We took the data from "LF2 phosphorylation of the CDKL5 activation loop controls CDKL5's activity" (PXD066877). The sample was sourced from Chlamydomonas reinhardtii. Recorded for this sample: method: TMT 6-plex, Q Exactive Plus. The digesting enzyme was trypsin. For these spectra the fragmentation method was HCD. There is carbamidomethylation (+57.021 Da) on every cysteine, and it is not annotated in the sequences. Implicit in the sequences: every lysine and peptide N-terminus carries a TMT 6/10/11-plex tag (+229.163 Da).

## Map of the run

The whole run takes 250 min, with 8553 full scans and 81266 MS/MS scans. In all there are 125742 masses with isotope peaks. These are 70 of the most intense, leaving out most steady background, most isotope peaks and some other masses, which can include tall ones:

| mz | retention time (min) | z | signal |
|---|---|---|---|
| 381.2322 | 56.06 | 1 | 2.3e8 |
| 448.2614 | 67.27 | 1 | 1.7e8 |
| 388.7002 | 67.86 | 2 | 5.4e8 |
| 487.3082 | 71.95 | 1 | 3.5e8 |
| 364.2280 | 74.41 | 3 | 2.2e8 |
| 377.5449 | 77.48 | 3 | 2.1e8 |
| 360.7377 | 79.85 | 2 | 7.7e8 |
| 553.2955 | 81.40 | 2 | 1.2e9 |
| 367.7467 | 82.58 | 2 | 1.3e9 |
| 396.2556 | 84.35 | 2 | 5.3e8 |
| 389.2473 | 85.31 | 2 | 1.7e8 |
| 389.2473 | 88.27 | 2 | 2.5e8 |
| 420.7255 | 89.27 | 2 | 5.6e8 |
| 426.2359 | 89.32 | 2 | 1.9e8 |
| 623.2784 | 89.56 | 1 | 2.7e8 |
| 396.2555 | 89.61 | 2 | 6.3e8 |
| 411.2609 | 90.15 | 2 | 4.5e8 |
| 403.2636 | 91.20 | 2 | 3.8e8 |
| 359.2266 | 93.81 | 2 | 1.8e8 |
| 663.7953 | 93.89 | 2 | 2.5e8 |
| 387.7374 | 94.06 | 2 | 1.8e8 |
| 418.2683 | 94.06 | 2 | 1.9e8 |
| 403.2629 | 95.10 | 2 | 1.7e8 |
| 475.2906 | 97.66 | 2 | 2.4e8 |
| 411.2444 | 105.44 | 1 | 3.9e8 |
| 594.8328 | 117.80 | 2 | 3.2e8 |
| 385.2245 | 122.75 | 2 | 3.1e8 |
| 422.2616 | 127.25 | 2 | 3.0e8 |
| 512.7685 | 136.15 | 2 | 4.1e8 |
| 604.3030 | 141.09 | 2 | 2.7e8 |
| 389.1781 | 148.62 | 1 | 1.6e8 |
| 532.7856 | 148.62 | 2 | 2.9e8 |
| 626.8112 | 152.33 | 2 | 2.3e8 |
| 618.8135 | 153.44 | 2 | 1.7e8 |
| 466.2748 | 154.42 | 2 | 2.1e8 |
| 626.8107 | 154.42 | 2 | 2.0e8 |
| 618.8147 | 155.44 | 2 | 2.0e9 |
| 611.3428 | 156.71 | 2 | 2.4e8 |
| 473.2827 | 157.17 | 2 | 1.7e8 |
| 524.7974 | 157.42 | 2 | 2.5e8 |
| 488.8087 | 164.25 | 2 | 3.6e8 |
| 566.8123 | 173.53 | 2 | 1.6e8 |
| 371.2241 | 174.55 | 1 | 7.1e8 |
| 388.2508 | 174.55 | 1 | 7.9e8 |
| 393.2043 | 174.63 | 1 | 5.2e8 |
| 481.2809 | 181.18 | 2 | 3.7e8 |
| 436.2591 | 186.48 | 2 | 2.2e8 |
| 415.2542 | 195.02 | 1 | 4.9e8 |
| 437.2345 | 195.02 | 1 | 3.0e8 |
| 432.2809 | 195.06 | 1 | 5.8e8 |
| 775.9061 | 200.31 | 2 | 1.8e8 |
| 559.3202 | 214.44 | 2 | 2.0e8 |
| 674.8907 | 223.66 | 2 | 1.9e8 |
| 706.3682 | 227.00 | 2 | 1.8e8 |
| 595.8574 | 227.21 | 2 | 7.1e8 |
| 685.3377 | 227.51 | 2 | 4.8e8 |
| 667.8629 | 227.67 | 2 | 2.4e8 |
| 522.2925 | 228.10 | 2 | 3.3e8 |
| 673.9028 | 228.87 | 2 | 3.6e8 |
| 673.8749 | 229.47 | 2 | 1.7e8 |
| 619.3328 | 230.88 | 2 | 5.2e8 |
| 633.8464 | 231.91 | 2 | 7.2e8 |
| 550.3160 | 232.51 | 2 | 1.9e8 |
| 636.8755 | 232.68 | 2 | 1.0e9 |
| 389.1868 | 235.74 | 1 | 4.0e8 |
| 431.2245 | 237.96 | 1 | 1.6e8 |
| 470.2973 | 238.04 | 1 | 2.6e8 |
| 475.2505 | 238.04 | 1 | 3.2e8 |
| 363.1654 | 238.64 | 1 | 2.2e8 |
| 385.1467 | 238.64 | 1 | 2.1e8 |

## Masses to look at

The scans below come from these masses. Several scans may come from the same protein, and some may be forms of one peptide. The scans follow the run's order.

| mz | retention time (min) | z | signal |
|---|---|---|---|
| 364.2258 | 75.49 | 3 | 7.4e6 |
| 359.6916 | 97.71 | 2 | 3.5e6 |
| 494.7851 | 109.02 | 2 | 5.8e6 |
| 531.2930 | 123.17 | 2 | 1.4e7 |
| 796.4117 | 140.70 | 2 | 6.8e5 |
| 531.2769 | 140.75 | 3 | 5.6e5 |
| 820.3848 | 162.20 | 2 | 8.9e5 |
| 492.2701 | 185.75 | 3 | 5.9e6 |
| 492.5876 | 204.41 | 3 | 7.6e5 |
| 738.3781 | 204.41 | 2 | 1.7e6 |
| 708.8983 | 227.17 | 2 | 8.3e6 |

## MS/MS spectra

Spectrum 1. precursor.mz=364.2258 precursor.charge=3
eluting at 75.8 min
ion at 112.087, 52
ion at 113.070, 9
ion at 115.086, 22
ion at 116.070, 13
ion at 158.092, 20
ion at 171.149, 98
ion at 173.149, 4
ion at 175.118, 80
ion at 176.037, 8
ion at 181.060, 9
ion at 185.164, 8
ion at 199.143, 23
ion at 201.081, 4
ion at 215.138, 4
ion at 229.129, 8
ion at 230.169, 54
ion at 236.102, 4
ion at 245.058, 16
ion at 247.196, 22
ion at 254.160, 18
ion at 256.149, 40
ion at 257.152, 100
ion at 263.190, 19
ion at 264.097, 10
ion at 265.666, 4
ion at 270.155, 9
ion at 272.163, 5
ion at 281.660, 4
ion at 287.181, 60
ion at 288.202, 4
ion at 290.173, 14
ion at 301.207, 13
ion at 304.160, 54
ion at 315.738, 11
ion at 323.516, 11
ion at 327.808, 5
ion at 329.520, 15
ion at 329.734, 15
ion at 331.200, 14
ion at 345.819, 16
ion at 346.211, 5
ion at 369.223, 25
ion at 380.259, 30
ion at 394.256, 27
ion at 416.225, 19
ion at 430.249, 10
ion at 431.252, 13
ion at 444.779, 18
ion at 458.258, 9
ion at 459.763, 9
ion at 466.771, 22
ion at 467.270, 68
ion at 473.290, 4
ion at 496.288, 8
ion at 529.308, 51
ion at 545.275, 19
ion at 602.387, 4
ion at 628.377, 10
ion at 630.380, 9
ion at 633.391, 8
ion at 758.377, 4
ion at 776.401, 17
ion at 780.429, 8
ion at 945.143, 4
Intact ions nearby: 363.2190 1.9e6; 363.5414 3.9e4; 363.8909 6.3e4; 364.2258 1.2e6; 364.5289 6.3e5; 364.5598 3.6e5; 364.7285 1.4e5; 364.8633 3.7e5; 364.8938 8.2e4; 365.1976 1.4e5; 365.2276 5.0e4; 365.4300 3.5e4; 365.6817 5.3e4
Assigned peaks: none
Match: no peptide assigned

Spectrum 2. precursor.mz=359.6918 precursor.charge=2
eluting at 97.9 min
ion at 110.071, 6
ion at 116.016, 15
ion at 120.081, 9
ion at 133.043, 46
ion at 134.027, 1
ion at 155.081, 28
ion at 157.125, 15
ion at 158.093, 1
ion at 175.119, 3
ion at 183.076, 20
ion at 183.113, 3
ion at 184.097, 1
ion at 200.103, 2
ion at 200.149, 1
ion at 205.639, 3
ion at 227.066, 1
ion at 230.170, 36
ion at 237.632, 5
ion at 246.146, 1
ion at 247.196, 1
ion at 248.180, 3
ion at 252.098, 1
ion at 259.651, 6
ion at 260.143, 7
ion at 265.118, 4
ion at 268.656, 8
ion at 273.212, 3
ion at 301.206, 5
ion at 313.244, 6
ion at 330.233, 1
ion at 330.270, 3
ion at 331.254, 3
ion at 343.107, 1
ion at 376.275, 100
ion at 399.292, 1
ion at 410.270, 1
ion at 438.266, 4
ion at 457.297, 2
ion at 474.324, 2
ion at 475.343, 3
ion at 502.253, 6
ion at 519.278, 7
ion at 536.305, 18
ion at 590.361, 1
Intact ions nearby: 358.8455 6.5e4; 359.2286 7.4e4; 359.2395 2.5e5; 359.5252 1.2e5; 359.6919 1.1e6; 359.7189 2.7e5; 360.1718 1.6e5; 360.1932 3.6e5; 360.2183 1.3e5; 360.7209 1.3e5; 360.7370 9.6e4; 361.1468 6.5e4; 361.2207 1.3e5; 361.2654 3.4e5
Assigned peaks: none
Match: unidentified

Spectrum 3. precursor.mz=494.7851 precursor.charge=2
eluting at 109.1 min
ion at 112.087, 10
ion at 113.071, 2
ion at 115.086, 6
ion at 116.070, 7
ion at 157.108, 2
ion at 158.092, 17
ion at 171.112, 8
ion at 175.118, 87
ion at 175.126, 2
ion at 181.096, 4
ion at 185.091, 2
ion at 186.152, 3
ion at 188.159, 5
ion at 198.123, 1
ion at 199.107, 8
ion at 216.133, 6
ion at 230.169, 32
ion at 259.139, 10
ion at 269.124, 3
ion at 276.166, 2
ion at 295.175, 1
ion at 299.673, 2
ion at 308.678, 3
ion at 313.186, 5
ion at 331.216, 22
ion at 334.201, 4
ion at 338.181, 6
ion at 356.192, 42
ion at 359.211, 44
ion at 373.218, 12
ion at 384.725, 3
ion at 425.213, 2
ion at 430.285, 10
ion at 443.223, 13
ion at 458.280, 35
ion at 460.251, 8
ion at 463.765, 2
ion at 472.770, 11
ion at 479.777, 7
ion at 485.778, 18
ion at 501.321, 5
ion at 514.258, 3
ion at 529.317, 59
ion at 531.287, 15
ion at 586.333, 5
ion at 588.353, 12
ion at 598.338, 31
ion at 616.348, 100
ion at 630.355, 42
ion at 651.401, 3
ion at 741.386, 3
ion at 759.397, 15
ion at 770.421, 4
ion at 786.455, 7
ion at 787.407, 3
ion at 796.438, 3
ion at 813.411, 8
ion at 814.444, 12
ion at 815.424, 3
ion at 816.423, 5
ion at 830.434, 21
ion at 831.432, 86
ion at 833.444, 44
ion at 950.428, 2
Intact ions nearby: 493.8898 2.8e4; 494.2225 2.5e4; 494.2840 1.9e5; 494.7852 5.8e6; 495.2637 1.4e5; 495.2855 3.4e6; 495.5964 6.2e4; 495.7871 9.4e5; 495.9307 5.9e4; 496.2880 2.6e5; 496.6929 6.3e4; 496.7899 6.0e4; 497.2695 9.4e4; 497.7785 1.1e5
Assigned peaks: 175.118 y1 +R; 276.166 y2 +T; 373.218 y3 +P; 460.251 y4 +S; 531.287 y5 +A; 630.355 y6 +V; 359.211 b1 +E; 458.280 b2 +V; 529.317 b3 +A; 616.348 b4 +S; 814.444 b6 +PT; 157.108 y1-H2O; 158.092 y1-NH3; 259.139 y2-NH3; 356.192 y3-NH3; 443.223 y4-NH3; 514.258 y5-NH3; 598.338 b4-H2O; 796.438 b6-H2O; 331.216 a1; 430.285 a2; 501.321 a3; 588.353 a4; 786.455 a6; 485.778 p-H2O^2; 171.112 int VA; 181.096 int PT-H2O; 185.091 int SP; 199.107 int PT; 112.087 immonium R-NH3; 230.169 whole tag
Match: EVASPTR 99%

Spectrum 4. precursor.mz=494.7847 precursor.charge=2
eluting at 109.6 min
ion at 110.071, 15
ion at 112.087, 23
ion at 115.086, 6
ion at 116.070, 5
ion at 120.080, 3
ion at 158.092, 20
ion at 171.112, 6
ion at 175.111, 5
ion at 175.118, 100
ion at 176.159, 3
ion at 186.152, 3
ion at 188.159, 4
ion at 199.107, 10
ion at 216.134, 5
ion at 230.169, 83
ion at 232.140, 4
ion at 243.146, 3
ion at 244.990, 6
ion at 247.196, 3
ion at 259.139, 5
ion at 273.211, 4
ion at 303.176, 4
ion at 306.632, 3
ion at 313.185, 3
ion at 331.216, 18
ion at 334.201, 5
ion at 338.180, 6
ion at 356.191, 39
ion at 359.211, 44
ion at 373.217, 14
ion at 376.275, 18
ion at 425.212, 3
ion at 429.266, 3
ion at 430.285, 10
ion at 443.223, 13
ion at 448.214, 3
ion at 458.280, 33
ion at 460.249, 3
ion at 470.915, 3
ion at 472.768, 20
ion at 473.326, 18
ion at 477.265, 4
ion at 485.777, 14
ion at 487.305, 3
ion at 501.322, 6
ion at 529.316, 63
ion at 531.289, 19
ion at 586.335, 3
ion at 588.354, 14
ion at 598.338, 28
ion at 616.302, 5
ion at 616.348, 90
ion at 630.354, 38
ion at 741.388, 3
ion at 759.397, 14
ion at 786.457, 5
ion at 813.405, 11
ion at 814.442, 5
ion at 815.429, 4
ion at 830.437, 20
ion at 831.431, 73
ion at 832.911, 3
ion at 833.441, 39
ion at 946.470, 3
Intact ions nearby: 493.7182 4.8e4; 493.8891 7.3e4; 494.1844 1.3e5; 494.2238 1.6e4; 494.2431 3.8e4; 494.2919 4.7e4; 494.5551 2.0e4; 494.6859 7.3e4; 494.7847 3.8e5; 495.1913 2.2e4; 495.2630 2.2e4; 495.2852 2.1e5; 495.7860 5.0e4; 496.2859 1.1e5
The same precursor as scan 3. Recurring here: scan 3's b3, b4, b6, y1, y3, y4, y5 and y6.
Assigned peaks: 175.118 y1 +R; 373.217 y3 +PT; 460.249 y4 +S; 531.289 y5 +A; 630.354 y6 +V; 359.211 b1 +E; 458.280 b2 +V; 529.316 b3 +A; 616.348 b4 +S; 814.442 b6 +PT; 158.092 y1-NH3; 259.139 y2-NH3; 356.191 y3-NH3; 443.223 y4-NH3; 598.338 b4-H2O; 331.216 a1; 430.285 a2; 501.322 a3; 588.354 a4; 786.457 a6; 485.777 p-H2O^2; 171.112 int VA; 199.107 int PT; 112.087 immonium R-NH3; 230.169 whole tag
Match: EVASPTR 90%

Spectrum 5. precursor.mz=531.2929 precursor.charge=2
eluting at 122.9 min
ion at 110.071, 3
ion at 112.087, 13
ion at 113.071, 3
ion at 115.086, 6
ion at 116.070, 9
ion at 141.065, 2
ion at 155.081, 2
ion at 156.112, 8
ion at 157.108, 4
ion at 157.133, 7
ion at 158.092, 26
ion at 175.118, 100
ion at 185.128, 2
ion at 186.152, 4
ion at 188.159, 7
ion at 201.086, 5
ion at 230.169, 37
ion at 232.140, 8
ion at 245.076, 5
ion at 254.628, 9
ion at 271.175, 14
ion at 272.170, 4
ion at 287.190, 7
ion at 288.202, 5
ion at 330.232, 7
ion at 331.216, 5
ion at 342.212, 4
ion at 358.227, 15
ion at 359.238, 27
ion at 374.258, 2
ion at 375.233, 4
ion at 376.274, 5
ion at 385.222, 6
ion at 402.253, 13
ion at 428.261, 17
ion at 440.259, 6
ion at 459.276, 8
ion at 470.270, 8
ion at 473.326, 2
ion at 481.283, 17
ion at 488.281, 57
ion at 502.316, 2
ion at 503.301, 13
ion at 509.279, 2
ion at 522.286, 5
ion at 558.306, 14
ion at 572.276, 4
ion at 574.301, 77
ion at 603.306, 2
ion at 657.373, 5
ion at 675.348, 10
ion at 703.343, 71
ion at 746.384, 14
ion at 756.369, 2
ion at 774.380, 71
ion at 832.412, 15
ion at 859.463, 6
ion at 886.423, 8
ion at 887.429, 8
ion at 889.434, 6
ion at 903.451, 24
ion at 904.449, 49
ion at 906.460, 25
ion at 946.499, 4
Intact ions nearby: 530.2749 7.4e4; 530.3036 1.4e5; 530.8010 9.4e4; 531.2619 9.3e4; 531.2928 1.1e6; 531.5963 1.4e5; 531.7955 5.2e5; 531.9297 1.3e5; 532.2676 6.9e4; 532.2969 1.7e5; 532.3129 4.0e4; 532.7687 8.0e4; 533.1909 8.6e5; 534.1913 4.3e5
Assigned peaks: 175.118 y1 +R; 288.202 y2 +I; 359.238 y3 +A; 488.281 y4 +E; 603.306 y5 +D; 287.190 b1 +G; 358.227 b2 +A; 459.276 b3 +T; 574.301 b4 +D; 703.343 b5 +E; 774.380 b6 +A; 157.108 y1-H2O; 158.092 y1-NH3; 271.175 y2-NH3; 342.212 y3-NH3; 470.270 y4-H2O; 756.369 b6-H2O; 330.232 a2; 675.348 a5; 746.384 a6; 522.286 p-H2O^2; 157.133 int AI-CO; 185.128 int AI; 201.086 int EA; 245.076 int DE; 112.087 immonium R-NH3; 230.169 whole tag
Match: GATDEAIR 99%

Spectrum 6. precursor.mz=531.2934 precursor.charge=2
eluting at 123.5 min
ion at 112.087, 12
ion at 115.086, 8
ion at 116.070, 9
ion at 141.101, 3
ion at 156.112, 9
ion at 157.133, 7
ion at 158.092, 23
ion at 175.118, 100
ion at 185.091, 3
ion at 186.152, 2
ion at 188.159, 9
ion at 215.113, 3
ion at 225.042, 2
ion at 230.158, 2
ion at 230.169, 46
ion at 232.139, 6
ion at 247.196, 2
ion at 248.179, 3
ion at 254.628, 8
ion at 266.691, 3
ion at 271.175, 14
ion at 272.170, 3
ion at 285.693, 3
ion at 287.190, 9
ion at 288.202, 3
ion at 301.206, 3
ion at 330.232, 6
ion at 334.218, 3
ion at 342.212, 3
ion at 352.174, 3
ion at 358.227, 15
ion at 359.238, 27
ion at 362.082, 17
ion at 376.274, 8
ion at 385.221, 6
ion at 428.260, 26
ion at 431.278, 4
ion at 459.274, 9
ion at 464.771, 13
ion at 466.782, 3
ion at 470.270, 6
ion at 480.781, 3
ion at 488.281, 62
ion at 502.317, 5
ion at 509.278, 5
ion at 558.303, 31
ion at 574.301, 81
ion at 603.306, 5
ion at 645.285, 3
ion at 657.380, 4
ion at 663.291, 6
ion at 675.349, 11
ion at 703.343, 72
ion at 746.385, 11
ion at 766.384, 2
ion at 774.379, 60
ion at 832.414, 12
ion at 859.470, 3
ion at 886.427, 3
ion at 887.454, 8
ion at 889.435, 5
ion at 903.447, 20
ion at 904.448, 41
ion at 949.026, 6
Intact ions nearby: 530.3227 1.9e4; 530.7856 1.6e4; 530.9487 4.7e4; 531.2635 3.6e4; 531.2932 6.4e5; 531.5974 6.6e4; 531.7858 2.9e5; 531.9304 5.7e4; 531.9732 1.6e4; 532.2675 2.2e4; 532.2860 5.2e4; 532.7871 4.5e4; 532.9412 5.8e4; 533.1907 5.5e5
The same precursor as scan 5. Shared peaks include that scan's b4, b5, b6, y1, y2, y3, y4 and y5.
Assigned peaks: 175.118 y1 +R; 288.202 y2 +I; 359.238 y3 +A; 488.281 y4 +E; 603.306 y5 +D; 287.190 b1 +G; 358.227 b2 +A; 459.274 b3 +T; 574.301 b4 +D; 703.343 b5 +E; 774.379 b6 +A; 158.092 y1-NH3; 271.175 y2-NH3; 342.212 y3-NH3; 470.270 y4-H2O; 330.232 a2; 431.278 a3; 675.349 a5; 746.385 a6; 112.087 immonium R-NH3; 230.169 whole tag
Match: GATDEAIR 99%

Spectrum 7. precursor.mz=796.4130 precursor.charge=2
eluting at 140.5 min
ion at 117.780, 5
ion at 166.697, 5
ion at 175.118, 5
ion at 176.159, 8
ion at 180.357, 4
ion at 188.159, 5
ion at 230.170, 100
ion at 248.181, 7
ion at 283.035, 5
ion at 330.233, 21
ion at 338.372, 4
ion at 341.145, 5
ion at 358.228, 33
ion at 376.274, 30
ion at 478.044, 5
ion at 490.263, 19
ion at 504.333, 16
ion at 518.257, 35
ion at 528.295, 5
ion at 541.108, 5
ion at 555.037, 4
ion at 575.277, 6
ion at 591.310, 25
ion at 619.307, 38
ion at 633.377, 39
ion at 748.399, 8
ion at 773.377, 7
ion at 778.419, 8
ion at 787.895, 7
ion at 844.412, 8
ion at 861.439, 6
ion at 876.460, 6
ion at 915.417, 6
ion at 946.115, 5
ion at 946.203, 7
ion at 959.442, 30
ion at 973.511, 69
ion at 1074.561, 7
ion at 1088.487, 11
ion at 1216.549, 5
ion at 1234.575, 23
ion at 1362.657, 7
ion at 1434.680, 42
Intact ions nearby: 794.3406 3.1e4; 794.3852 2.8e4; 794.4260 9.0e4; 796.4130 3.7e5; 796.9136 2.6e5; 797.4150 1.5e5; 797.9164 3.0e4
Assigned peaks: 376.274 y1 +K; 504.333 y2 +Q; 633.377 y3 +E; 748.399 y4 +D; 876.460 y6 +GA; 973.511 y7 +P; 1074.561 y8 +T; 1234.575 y9 +C; 358.228 b1 +Q; 518.257 b2 +C; 619.307 b3 +T; 773.377 b5 +PG; 844.412 b6 +A; 959.442 b7 +D; 1088.487 b8 +E; 1216.549 b9 +Q; 330.233 a1; 490.263 a2; 591.310 a3; 787.895 p-NH3^2; 341.145 int PGAD; 230.170 whole tag
Match: QCTPGADEQK 99%

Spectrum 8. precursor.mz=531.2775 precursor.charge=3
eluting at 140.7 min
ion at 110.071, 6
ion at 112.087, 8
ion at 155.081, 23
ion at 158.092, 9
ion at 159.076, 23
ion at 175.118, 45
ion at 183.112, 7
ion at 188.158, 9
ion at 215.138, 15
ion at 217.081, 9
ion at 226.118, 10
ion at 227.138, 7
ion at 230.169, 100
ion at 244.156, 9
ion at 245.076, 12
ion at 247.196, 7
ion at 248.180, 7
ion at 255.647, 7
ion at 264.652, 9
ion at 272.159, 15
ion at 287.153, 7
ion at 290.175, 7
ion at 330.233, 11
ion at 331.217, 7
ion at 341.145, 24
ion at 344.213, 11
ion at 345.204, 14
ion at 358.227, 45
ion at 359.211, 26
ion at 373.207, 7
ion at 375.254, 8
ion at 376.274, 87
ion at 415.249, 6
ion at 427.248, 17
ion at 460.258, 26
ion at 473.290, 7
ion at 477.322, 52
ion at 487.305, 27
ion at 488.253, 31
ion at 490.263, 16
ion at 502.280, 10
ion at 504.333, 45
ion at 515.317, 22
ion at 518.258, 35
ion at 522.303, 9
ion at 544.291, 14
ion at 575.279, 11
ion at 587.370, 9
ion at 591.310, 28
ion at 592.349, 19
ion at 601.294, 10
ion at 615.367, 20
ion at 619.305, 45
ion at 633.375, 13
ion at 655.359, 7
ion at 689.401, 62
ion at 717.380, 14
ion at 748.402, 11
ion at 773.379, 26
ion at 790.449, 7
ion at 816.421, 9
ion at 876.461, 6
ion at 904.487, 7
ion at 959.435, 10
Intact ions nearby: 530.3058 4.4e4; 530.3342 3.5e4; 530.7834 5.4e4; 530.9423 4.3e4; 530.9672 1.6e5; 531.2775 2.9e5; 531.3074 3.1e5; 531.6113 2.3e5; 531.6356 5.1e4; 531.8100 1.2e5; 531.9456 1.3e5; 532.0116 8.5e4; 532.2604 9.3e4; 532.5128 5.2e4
Same neutral mass as scan 7, in a different charge state and at about the same time. The peaks in common include scan 7's b3, b5, b7, y1, y2, y3, y4 and y6.
Assigned peaks: 376.274 y1 +K; 504.333 y2 +Q; 633.375 y3 +E; 748.402 y4 +D; 876.461 y6 +GA; 358.227 b1 +Q; 518.258 b2 +C; 619.305 b3 +T; 773.379 b5 +PG; 959.435 b7 +AD; 487.305 y2-NH3; 244.156 y2-NH3^2; 615.367 y3-H2O; 601.294 b3-H2O; 330.233 a1; 490.263 a2; 591.310 a3; 226.118 int PGA; 341.145 int PGAD; 230.169 whole tag
Match: QCTPGADEQK 99%

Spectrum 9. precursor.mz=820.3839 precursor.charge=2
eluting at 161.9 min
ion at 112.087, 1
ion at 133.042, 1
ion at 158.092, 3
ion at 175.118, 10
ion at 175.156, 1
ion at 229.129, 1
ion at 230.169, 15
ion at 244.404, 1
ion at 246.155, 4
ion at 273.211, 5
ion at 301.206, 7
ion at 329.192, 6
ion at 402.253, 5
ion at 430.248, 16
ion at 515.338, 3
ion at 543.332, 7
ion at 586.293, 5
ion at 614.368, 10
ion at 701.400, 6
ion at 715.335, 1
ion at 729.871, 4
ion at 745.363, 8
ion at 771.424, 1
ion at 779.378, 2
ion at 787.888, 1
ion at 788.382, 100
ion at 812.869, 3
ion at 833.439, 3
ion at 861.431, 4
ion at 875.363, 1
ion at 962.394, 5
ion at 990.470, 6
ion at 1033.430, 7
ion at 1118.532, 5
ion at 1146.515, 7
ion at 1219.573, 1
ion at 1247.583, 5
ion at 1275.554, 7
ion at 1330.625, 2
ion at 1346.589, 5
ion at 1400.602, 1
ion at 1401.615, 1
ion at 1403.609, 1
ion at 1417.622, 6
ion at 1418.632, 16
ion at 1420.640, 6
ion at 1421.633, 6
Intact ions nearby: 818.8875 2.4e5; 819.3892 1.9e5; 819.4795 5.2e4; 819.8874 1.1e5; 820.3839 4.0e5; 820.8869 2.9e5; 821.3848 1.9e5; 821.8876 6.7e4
Assigned peaks: 175.118 y1 +R; 246.155 y2 +A; 301.206 b1 +A; 430.248 b2 +E; 543.332 b3 +L; 614.368 b4 +A; 701.400 b5 +S; 861.431 b6 +C; 990.470 b7 +E; 1118.532 b8 +Q; 1247.583 b9 +E; 158.092 y1-NH3; 229.129 y2-NH3; 329.192 y3-CH4SO; 586.293 y5-CH4SO; 715.335 y6-CH4SO; 875.363 y7-CH4SO; 962.394 y8-CH4SO; 1033.430 y9-CH4SO; 1146.515 y10-CH4SO; 1275.554 y11-CH4SO; 273.211 a1; 402.253 a2; 515.338 a3; 833.439 a6; 1219.573 a9; 788.382 p-CH4SO^2; 112.087 immonium R-NH3; 133.042 immonium C(cam); 230.169 whole tag
Match: AELASCEQEM[Oxidation]AR 99%

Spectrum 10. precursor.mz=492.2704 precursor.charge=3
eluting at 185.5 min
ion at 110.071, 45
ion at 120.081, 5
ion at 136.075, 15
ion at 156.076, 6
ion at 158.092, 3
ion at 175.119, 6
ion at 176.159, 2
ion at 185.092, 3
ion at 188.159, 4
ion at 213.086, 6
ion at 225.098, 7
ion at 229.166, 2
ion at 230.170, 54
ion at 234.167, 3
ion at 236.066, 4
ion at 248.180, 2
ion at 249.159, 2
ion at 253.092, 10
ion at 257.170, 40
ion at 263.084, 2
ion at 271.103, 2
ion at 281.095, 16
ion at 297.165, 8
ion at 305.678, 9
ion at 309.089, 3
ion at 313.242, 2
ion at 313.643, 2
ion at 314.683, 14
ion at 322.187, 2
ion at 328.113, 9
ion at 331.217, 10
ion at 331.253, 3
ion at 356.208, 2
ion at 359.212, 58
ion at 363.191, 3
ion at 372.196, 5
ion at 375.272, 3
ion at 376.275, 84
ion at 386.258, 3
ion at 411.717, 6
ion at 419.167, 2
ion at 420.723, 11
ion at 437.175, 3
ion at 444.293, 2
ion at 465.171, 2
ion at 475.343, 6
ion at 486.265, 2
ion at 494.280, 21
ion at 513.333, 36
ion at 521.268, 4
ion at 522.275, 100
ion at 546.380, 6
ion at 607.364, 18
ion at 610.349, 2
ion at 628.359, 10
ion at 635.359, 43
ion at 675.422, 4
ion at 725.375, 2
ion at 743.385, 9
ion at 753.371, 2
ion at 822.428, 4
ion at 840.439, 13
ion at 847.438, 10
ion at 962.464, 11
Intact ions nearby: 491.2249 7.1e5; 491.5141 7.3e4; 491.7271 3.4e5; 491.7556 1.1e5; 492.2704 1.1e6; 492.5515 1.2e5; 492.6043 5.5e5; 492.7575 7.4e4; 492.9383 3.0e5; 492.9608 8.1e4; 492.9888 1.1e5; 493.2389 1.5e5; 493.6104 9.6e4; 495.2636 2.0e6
Assigned peaks: 376.275 y1 +K; 513.333 y2 +H; 257.170 y2^2; 628.359 y3 +D; 314.683 y3^2; 743.385 y4 +D; 372.196 y4^2; 840.439 y5 +P; 420.723 y5^2; 359.212 b1 +E; 522.275 b2 +Y; 635.359 b3 +I; 847.438 b5 +PD; 962.464 b6 +D; 610.349 y3-H2O; 305.678 y3-H2O^2; 725.375 y4-H2O; 363.191 y4-H2O^2; 822.428 y5-H2O; 411.717 y5-H2O^2; 331.217 a1; 494.280 a2; 607.364 a3; 486.265 p-H2O^3; 185.092 int PD-CO; 213.086 int PD; 225.098 int DH-CO; 253.092 int DH; 328.113 int PDD; 465.171 int PDDH; 110.071 immonium H; 136.075 immonium Y; 230.170 whole tag
Match: EYIPDDHK 99%

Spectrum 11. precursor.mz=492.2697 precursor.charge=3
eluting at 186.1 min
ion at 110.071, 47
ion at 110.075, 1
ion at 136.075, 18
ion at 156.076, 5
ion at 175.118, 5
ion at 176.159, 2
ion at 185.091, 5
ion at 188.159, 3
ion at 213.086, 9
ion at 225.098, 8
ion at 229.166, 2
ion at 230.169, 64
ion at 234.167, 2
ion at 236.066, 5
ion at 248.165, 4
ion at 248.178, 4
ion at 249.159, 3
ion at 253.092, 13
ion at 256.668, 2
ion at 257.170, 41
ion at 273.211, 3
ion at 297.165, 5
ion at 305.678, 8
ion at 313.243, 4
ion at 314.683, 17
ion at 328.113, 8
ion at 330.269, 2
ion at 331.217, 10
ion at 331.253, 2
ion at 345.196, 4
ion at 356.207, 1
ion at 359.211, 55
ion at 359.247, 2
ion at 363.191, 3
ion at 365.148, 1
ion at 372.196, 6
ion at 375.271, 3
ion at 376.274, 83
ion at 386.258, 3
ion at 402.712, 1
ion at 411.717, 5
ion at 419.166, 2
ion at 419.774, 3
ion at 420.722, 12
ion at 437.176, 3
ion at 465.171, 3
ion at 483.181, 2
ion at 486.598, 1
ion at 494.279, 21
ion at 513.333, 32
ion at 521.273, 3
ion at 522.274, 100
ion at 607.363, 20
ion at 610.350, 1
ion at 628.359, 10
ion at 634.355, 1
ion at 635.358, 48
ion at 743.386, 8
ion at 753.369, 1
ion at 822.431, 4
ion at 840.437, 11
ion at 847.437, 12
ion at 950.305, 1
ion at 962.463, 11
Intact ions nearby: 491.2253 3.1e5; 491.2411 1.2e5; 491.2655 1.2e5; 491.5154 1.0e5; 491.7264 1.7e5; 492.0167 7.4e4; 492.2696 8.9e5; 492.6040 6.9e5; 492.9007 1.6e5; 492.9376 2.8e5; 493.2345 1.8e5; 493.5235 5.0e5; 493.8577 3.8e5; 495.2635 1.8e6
Same precursor as scan 10. The peaks in common include that scan's y2, y2^2, y3, y3^2, y4, y4^2, y5 and y5^2.
Assigned peaks: 376.274 y1 +K; 513.333 y2 +H; 257.170 y2^2; 628.359 y3 +D; 314.683 y3^2; 743.386 y4 +D; 372.196 y4^2; 840.437 y5 +P; 420.722 y5^2; 359.211 b1 +E; 522.274 b2 +Y; 635.358 b3 +I; 847.437 b5 +PD; 962.463 b6 +D; 359.247 y1-NH3; 610.350 y3-H2O; 305.678 y3-H2O^2; 363.191 y4-H2O^2; 822.431 y5-H2O; 411.717 y5-H2O^2; 331.217 a1; 494.279 a2; 607.363 a3; 185.091 int PD-CO; 213.086 int PD; 225.098 int DH-CO; 253.092 int DH; 328.113 int PDD; 465.171 int PDDH; 110.071 immonium H; 136.075 immonium Y; 230.169 whole tag
Match: EYIPDDHK 99%

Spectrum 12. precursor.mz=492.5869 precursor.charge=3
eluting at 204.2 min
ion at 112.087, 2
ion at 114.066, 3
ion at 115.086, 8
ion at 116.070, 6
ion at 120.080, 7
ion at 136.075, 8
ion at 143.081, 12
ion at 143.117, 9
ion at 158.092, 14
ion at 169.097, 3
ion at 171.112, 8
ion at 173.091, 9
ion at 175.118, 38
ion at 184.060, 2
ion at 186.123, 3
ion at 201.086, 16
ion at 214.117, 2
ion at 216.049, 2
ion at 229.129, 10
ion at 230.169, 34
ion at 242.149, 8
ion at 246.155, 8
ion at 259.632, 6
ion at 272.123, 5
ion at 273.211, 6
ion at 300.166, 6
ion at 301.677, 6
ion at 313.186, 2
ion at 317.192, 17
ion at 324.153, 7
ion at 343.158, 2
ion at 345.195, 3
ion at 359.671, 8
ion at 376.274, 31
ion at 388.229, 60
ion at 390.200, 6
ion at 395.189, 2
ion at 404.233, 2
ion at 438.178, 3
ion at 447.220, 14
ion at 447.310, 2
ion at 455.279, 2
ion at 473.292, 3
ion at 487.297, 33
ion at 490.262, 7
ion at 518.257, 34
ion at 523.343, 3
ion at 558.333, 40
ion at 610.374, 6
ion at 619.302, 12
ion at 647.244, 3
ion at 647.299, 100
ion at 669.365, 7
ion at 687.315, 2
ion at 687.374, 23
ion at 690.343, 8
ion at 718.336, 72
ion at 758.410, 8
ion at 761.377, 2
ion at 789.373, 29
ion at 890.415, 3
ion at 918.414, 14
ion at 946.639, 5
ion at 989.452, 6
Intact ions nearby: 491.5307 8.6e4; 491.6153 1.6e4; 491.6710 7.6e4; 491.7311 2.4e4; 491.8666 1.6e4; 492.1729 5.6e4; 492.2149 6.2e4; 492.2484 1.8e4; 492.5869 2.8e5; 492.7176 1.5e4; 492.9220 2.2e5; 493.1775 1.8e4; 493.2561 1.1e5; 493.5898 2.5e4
Assigned peaks: 175.118 y1 +R; 246.155 y2 +A; 317.192 y3 +A; 388.229 y4 +A; 487.297 y5 +V; 558.333 y6 +A; 687.374 y7 +E; 758.410 y8 +A; 390.200 b1 +C; 447.220 b2 +G; 518.257 b3 +A; 647.299 b4 +E; 718.336 b5 +A; 789.373 b6 +A; 918.414 b7 +E; 989.452 b8 +A; 158.092 y1-NH3; 229.129 y2-NH3; 300.166 y3-NH3; 669.365 y7-H2O; 490.262 a3; 619.302 a4; 690.343 a5; 761.377 a6; 890.415 a7; 115.086 int AA-CO; 143.081 int AA; 143.117 int AV-CO; 171.112 int AV; 173.091 int AE-CO; 201.086 int AE; 214.117 int AAA; 242.149 int AVA; 272.123 int AEA; 313.186 int AVAA; 343.158 int AEAA; 112.087 immonium R-NH3; 230.169 whole tag
Match: CGAEAAEAVAAAR 99%

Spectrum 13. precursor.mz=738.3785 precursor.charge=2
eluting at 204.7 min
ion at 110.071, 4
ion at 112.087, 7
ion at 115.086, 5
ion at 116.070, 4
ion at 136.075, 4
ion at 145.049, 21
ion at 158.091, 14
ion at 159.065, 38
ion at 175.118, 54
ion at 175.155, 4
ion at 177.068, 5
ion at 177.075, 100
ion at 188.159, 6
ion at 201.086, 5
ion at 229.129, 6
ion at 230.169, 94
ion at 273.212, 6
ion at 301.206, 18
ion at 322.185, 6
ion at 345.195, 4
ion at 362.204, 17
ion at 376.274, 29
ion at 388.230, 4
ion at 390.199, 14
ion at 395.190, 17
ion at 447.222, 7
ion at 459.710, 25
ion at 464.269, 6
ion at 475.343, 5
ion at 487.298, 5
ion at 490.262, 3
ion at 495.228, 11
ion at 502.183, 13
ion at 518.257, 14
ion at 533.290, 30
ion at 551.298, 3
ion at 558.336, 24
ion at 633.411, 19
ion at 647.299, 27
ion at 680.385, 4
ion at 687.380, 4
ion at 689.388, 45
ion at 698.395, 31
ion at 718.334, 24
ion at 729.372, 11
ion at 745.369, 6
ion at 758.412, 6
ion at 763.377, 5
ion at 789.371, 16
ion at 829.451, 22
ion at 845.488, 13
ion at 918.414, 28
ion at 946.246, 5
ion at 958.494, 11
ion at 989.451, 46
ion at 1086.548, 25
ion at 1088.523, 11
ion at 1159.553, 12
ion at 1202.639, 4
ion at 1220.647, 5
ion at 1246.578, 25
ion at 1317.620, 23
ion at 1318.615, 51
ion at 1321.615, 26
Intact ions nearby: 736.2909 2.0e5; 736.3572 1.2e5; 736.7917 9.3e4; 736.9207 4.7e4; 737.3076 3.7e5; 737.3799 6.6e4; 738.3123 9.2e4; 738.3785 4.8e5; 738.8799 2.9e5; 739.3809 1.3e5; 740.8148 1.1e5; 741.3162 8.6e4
Same neutral mass as scan 12, at another charge and at about the same time. Recurring here: scan 12's b7, b8, y1, y4, y5, y6, y7 and y8.
Assigned peaks: 175.118 y1 +R; 388.230 y4 +AAA; 487.298 y5 +V; 558.336 y6 +A; 687.380 y7 +E; 758.412 y8 +A; 829.451 y9 +A; 958.494 y10 +E; 1086.548 y12 +GA; 390.199 b1 +C; 447.222 b2 +G; 518.257 b3 +A; 647.299 b4 +E; 718.334 b5 +A; 789.371 b6 +A; 918.414 b7 +E; 989.451 b8 +A; 1088.523 b9 +V; 1159.553 b10 +A; 158.091 y1-NH3; 229.129 y2-NH3; 362.204 a1; 490.262 a3; 729.372 p-H2O^2; 112.087 immonium R-NH3; 230.169 whole tag
Match: CGAEAAEAVAAAR 99%

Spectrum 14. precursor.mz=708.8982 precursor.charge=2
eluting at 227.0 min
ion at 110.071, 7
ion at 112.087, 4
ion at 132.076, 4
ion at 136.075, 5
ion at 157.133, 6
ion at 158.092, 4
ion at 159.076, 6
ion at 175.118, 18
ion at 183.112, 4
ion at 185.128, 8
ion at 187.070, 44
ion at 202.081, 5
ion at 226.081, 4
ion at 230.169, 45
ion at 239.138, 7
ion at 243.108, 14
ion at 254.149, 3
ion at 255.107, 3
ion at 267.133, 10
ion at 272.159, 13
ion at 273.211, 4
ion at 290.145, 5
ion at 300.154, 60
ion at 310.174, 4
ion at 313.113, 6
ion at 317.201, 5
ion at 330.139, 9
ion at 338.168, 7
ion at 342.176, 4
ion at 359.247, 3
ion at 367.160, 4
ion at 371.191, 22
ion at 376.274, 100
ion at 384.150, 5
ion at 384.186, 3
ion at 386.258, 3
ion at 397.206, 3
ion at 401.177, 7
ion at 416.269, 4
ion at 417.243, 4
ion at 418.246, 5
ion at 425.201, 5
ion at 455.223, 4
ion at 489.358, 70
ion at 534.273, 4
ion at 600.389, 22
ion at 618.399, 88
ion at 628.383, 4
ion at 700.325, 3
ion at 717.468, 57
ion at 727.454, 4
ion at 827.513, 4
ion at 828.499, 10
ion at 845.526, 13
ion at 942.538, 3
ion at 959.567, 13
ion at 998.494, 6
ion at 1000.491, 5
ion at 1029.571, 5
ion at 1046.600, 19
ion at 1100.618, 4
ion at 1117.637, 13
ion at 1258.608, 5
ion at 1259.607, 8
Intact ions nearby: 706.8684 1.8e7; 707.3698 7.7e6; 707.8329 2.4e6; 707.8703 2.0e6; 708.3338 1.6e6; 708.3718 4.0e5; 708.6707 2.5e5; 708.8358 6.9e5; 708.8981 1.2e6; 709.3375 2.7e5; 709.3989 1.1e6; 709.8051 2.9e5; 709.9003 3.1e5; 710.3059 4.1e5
Assigned peaks: none
Match: no confident match

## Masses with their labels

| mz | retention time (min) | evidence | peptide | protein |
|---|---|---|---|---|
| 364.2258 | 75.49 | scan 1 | unknown | - |
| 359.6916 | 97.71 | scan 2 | unknown | - |
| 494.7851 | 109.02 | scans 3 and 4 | EVASPTR | Uncharacterized protein (A0A2K3D9P4) |
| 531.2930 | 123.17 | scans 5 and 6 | GATDEAIR | CFAP70 |
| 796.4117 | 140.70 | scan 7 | QCTPGADEQK | Uncharacterized protein (A0A2K3D9P4) |
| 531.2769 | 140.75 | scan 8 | QCTPGADEQK | Uncharacterized protein (A0A2K3D9P4) |
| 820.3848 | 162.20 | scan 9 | AELASCEQEM[Oxidation]AR | CFAP70 |
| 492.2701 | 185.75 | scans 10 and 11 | EYIPDDHK | Uncharacterized protein (A0A2K3D9P4) |
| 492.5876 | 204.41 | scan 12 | CGAEAAEAVAAAR | CFAP70 |
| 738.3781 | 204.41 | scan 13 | CGAEAAEAVAAAR | CFAP70 |
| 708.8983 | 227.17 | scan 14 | unknown | - |

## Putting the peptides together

- Scans 3, 4, 7, 8, 10 and 11: 3 peptides of Uncharacterized protein (CHLRE_10g428664v5, A0A2K3D9P4). These scans cover residues 46-52, 501-508 and 661-670 of its 728 residues.
- Scans 5, 6, 9, 12 and 13: 3 peptides of Cilia- and flagella-associated protein 70 (CFAP70, A8ITV9). These scans cover residues 679-690, 860-867 and 1069-1081 of its 1104 residues.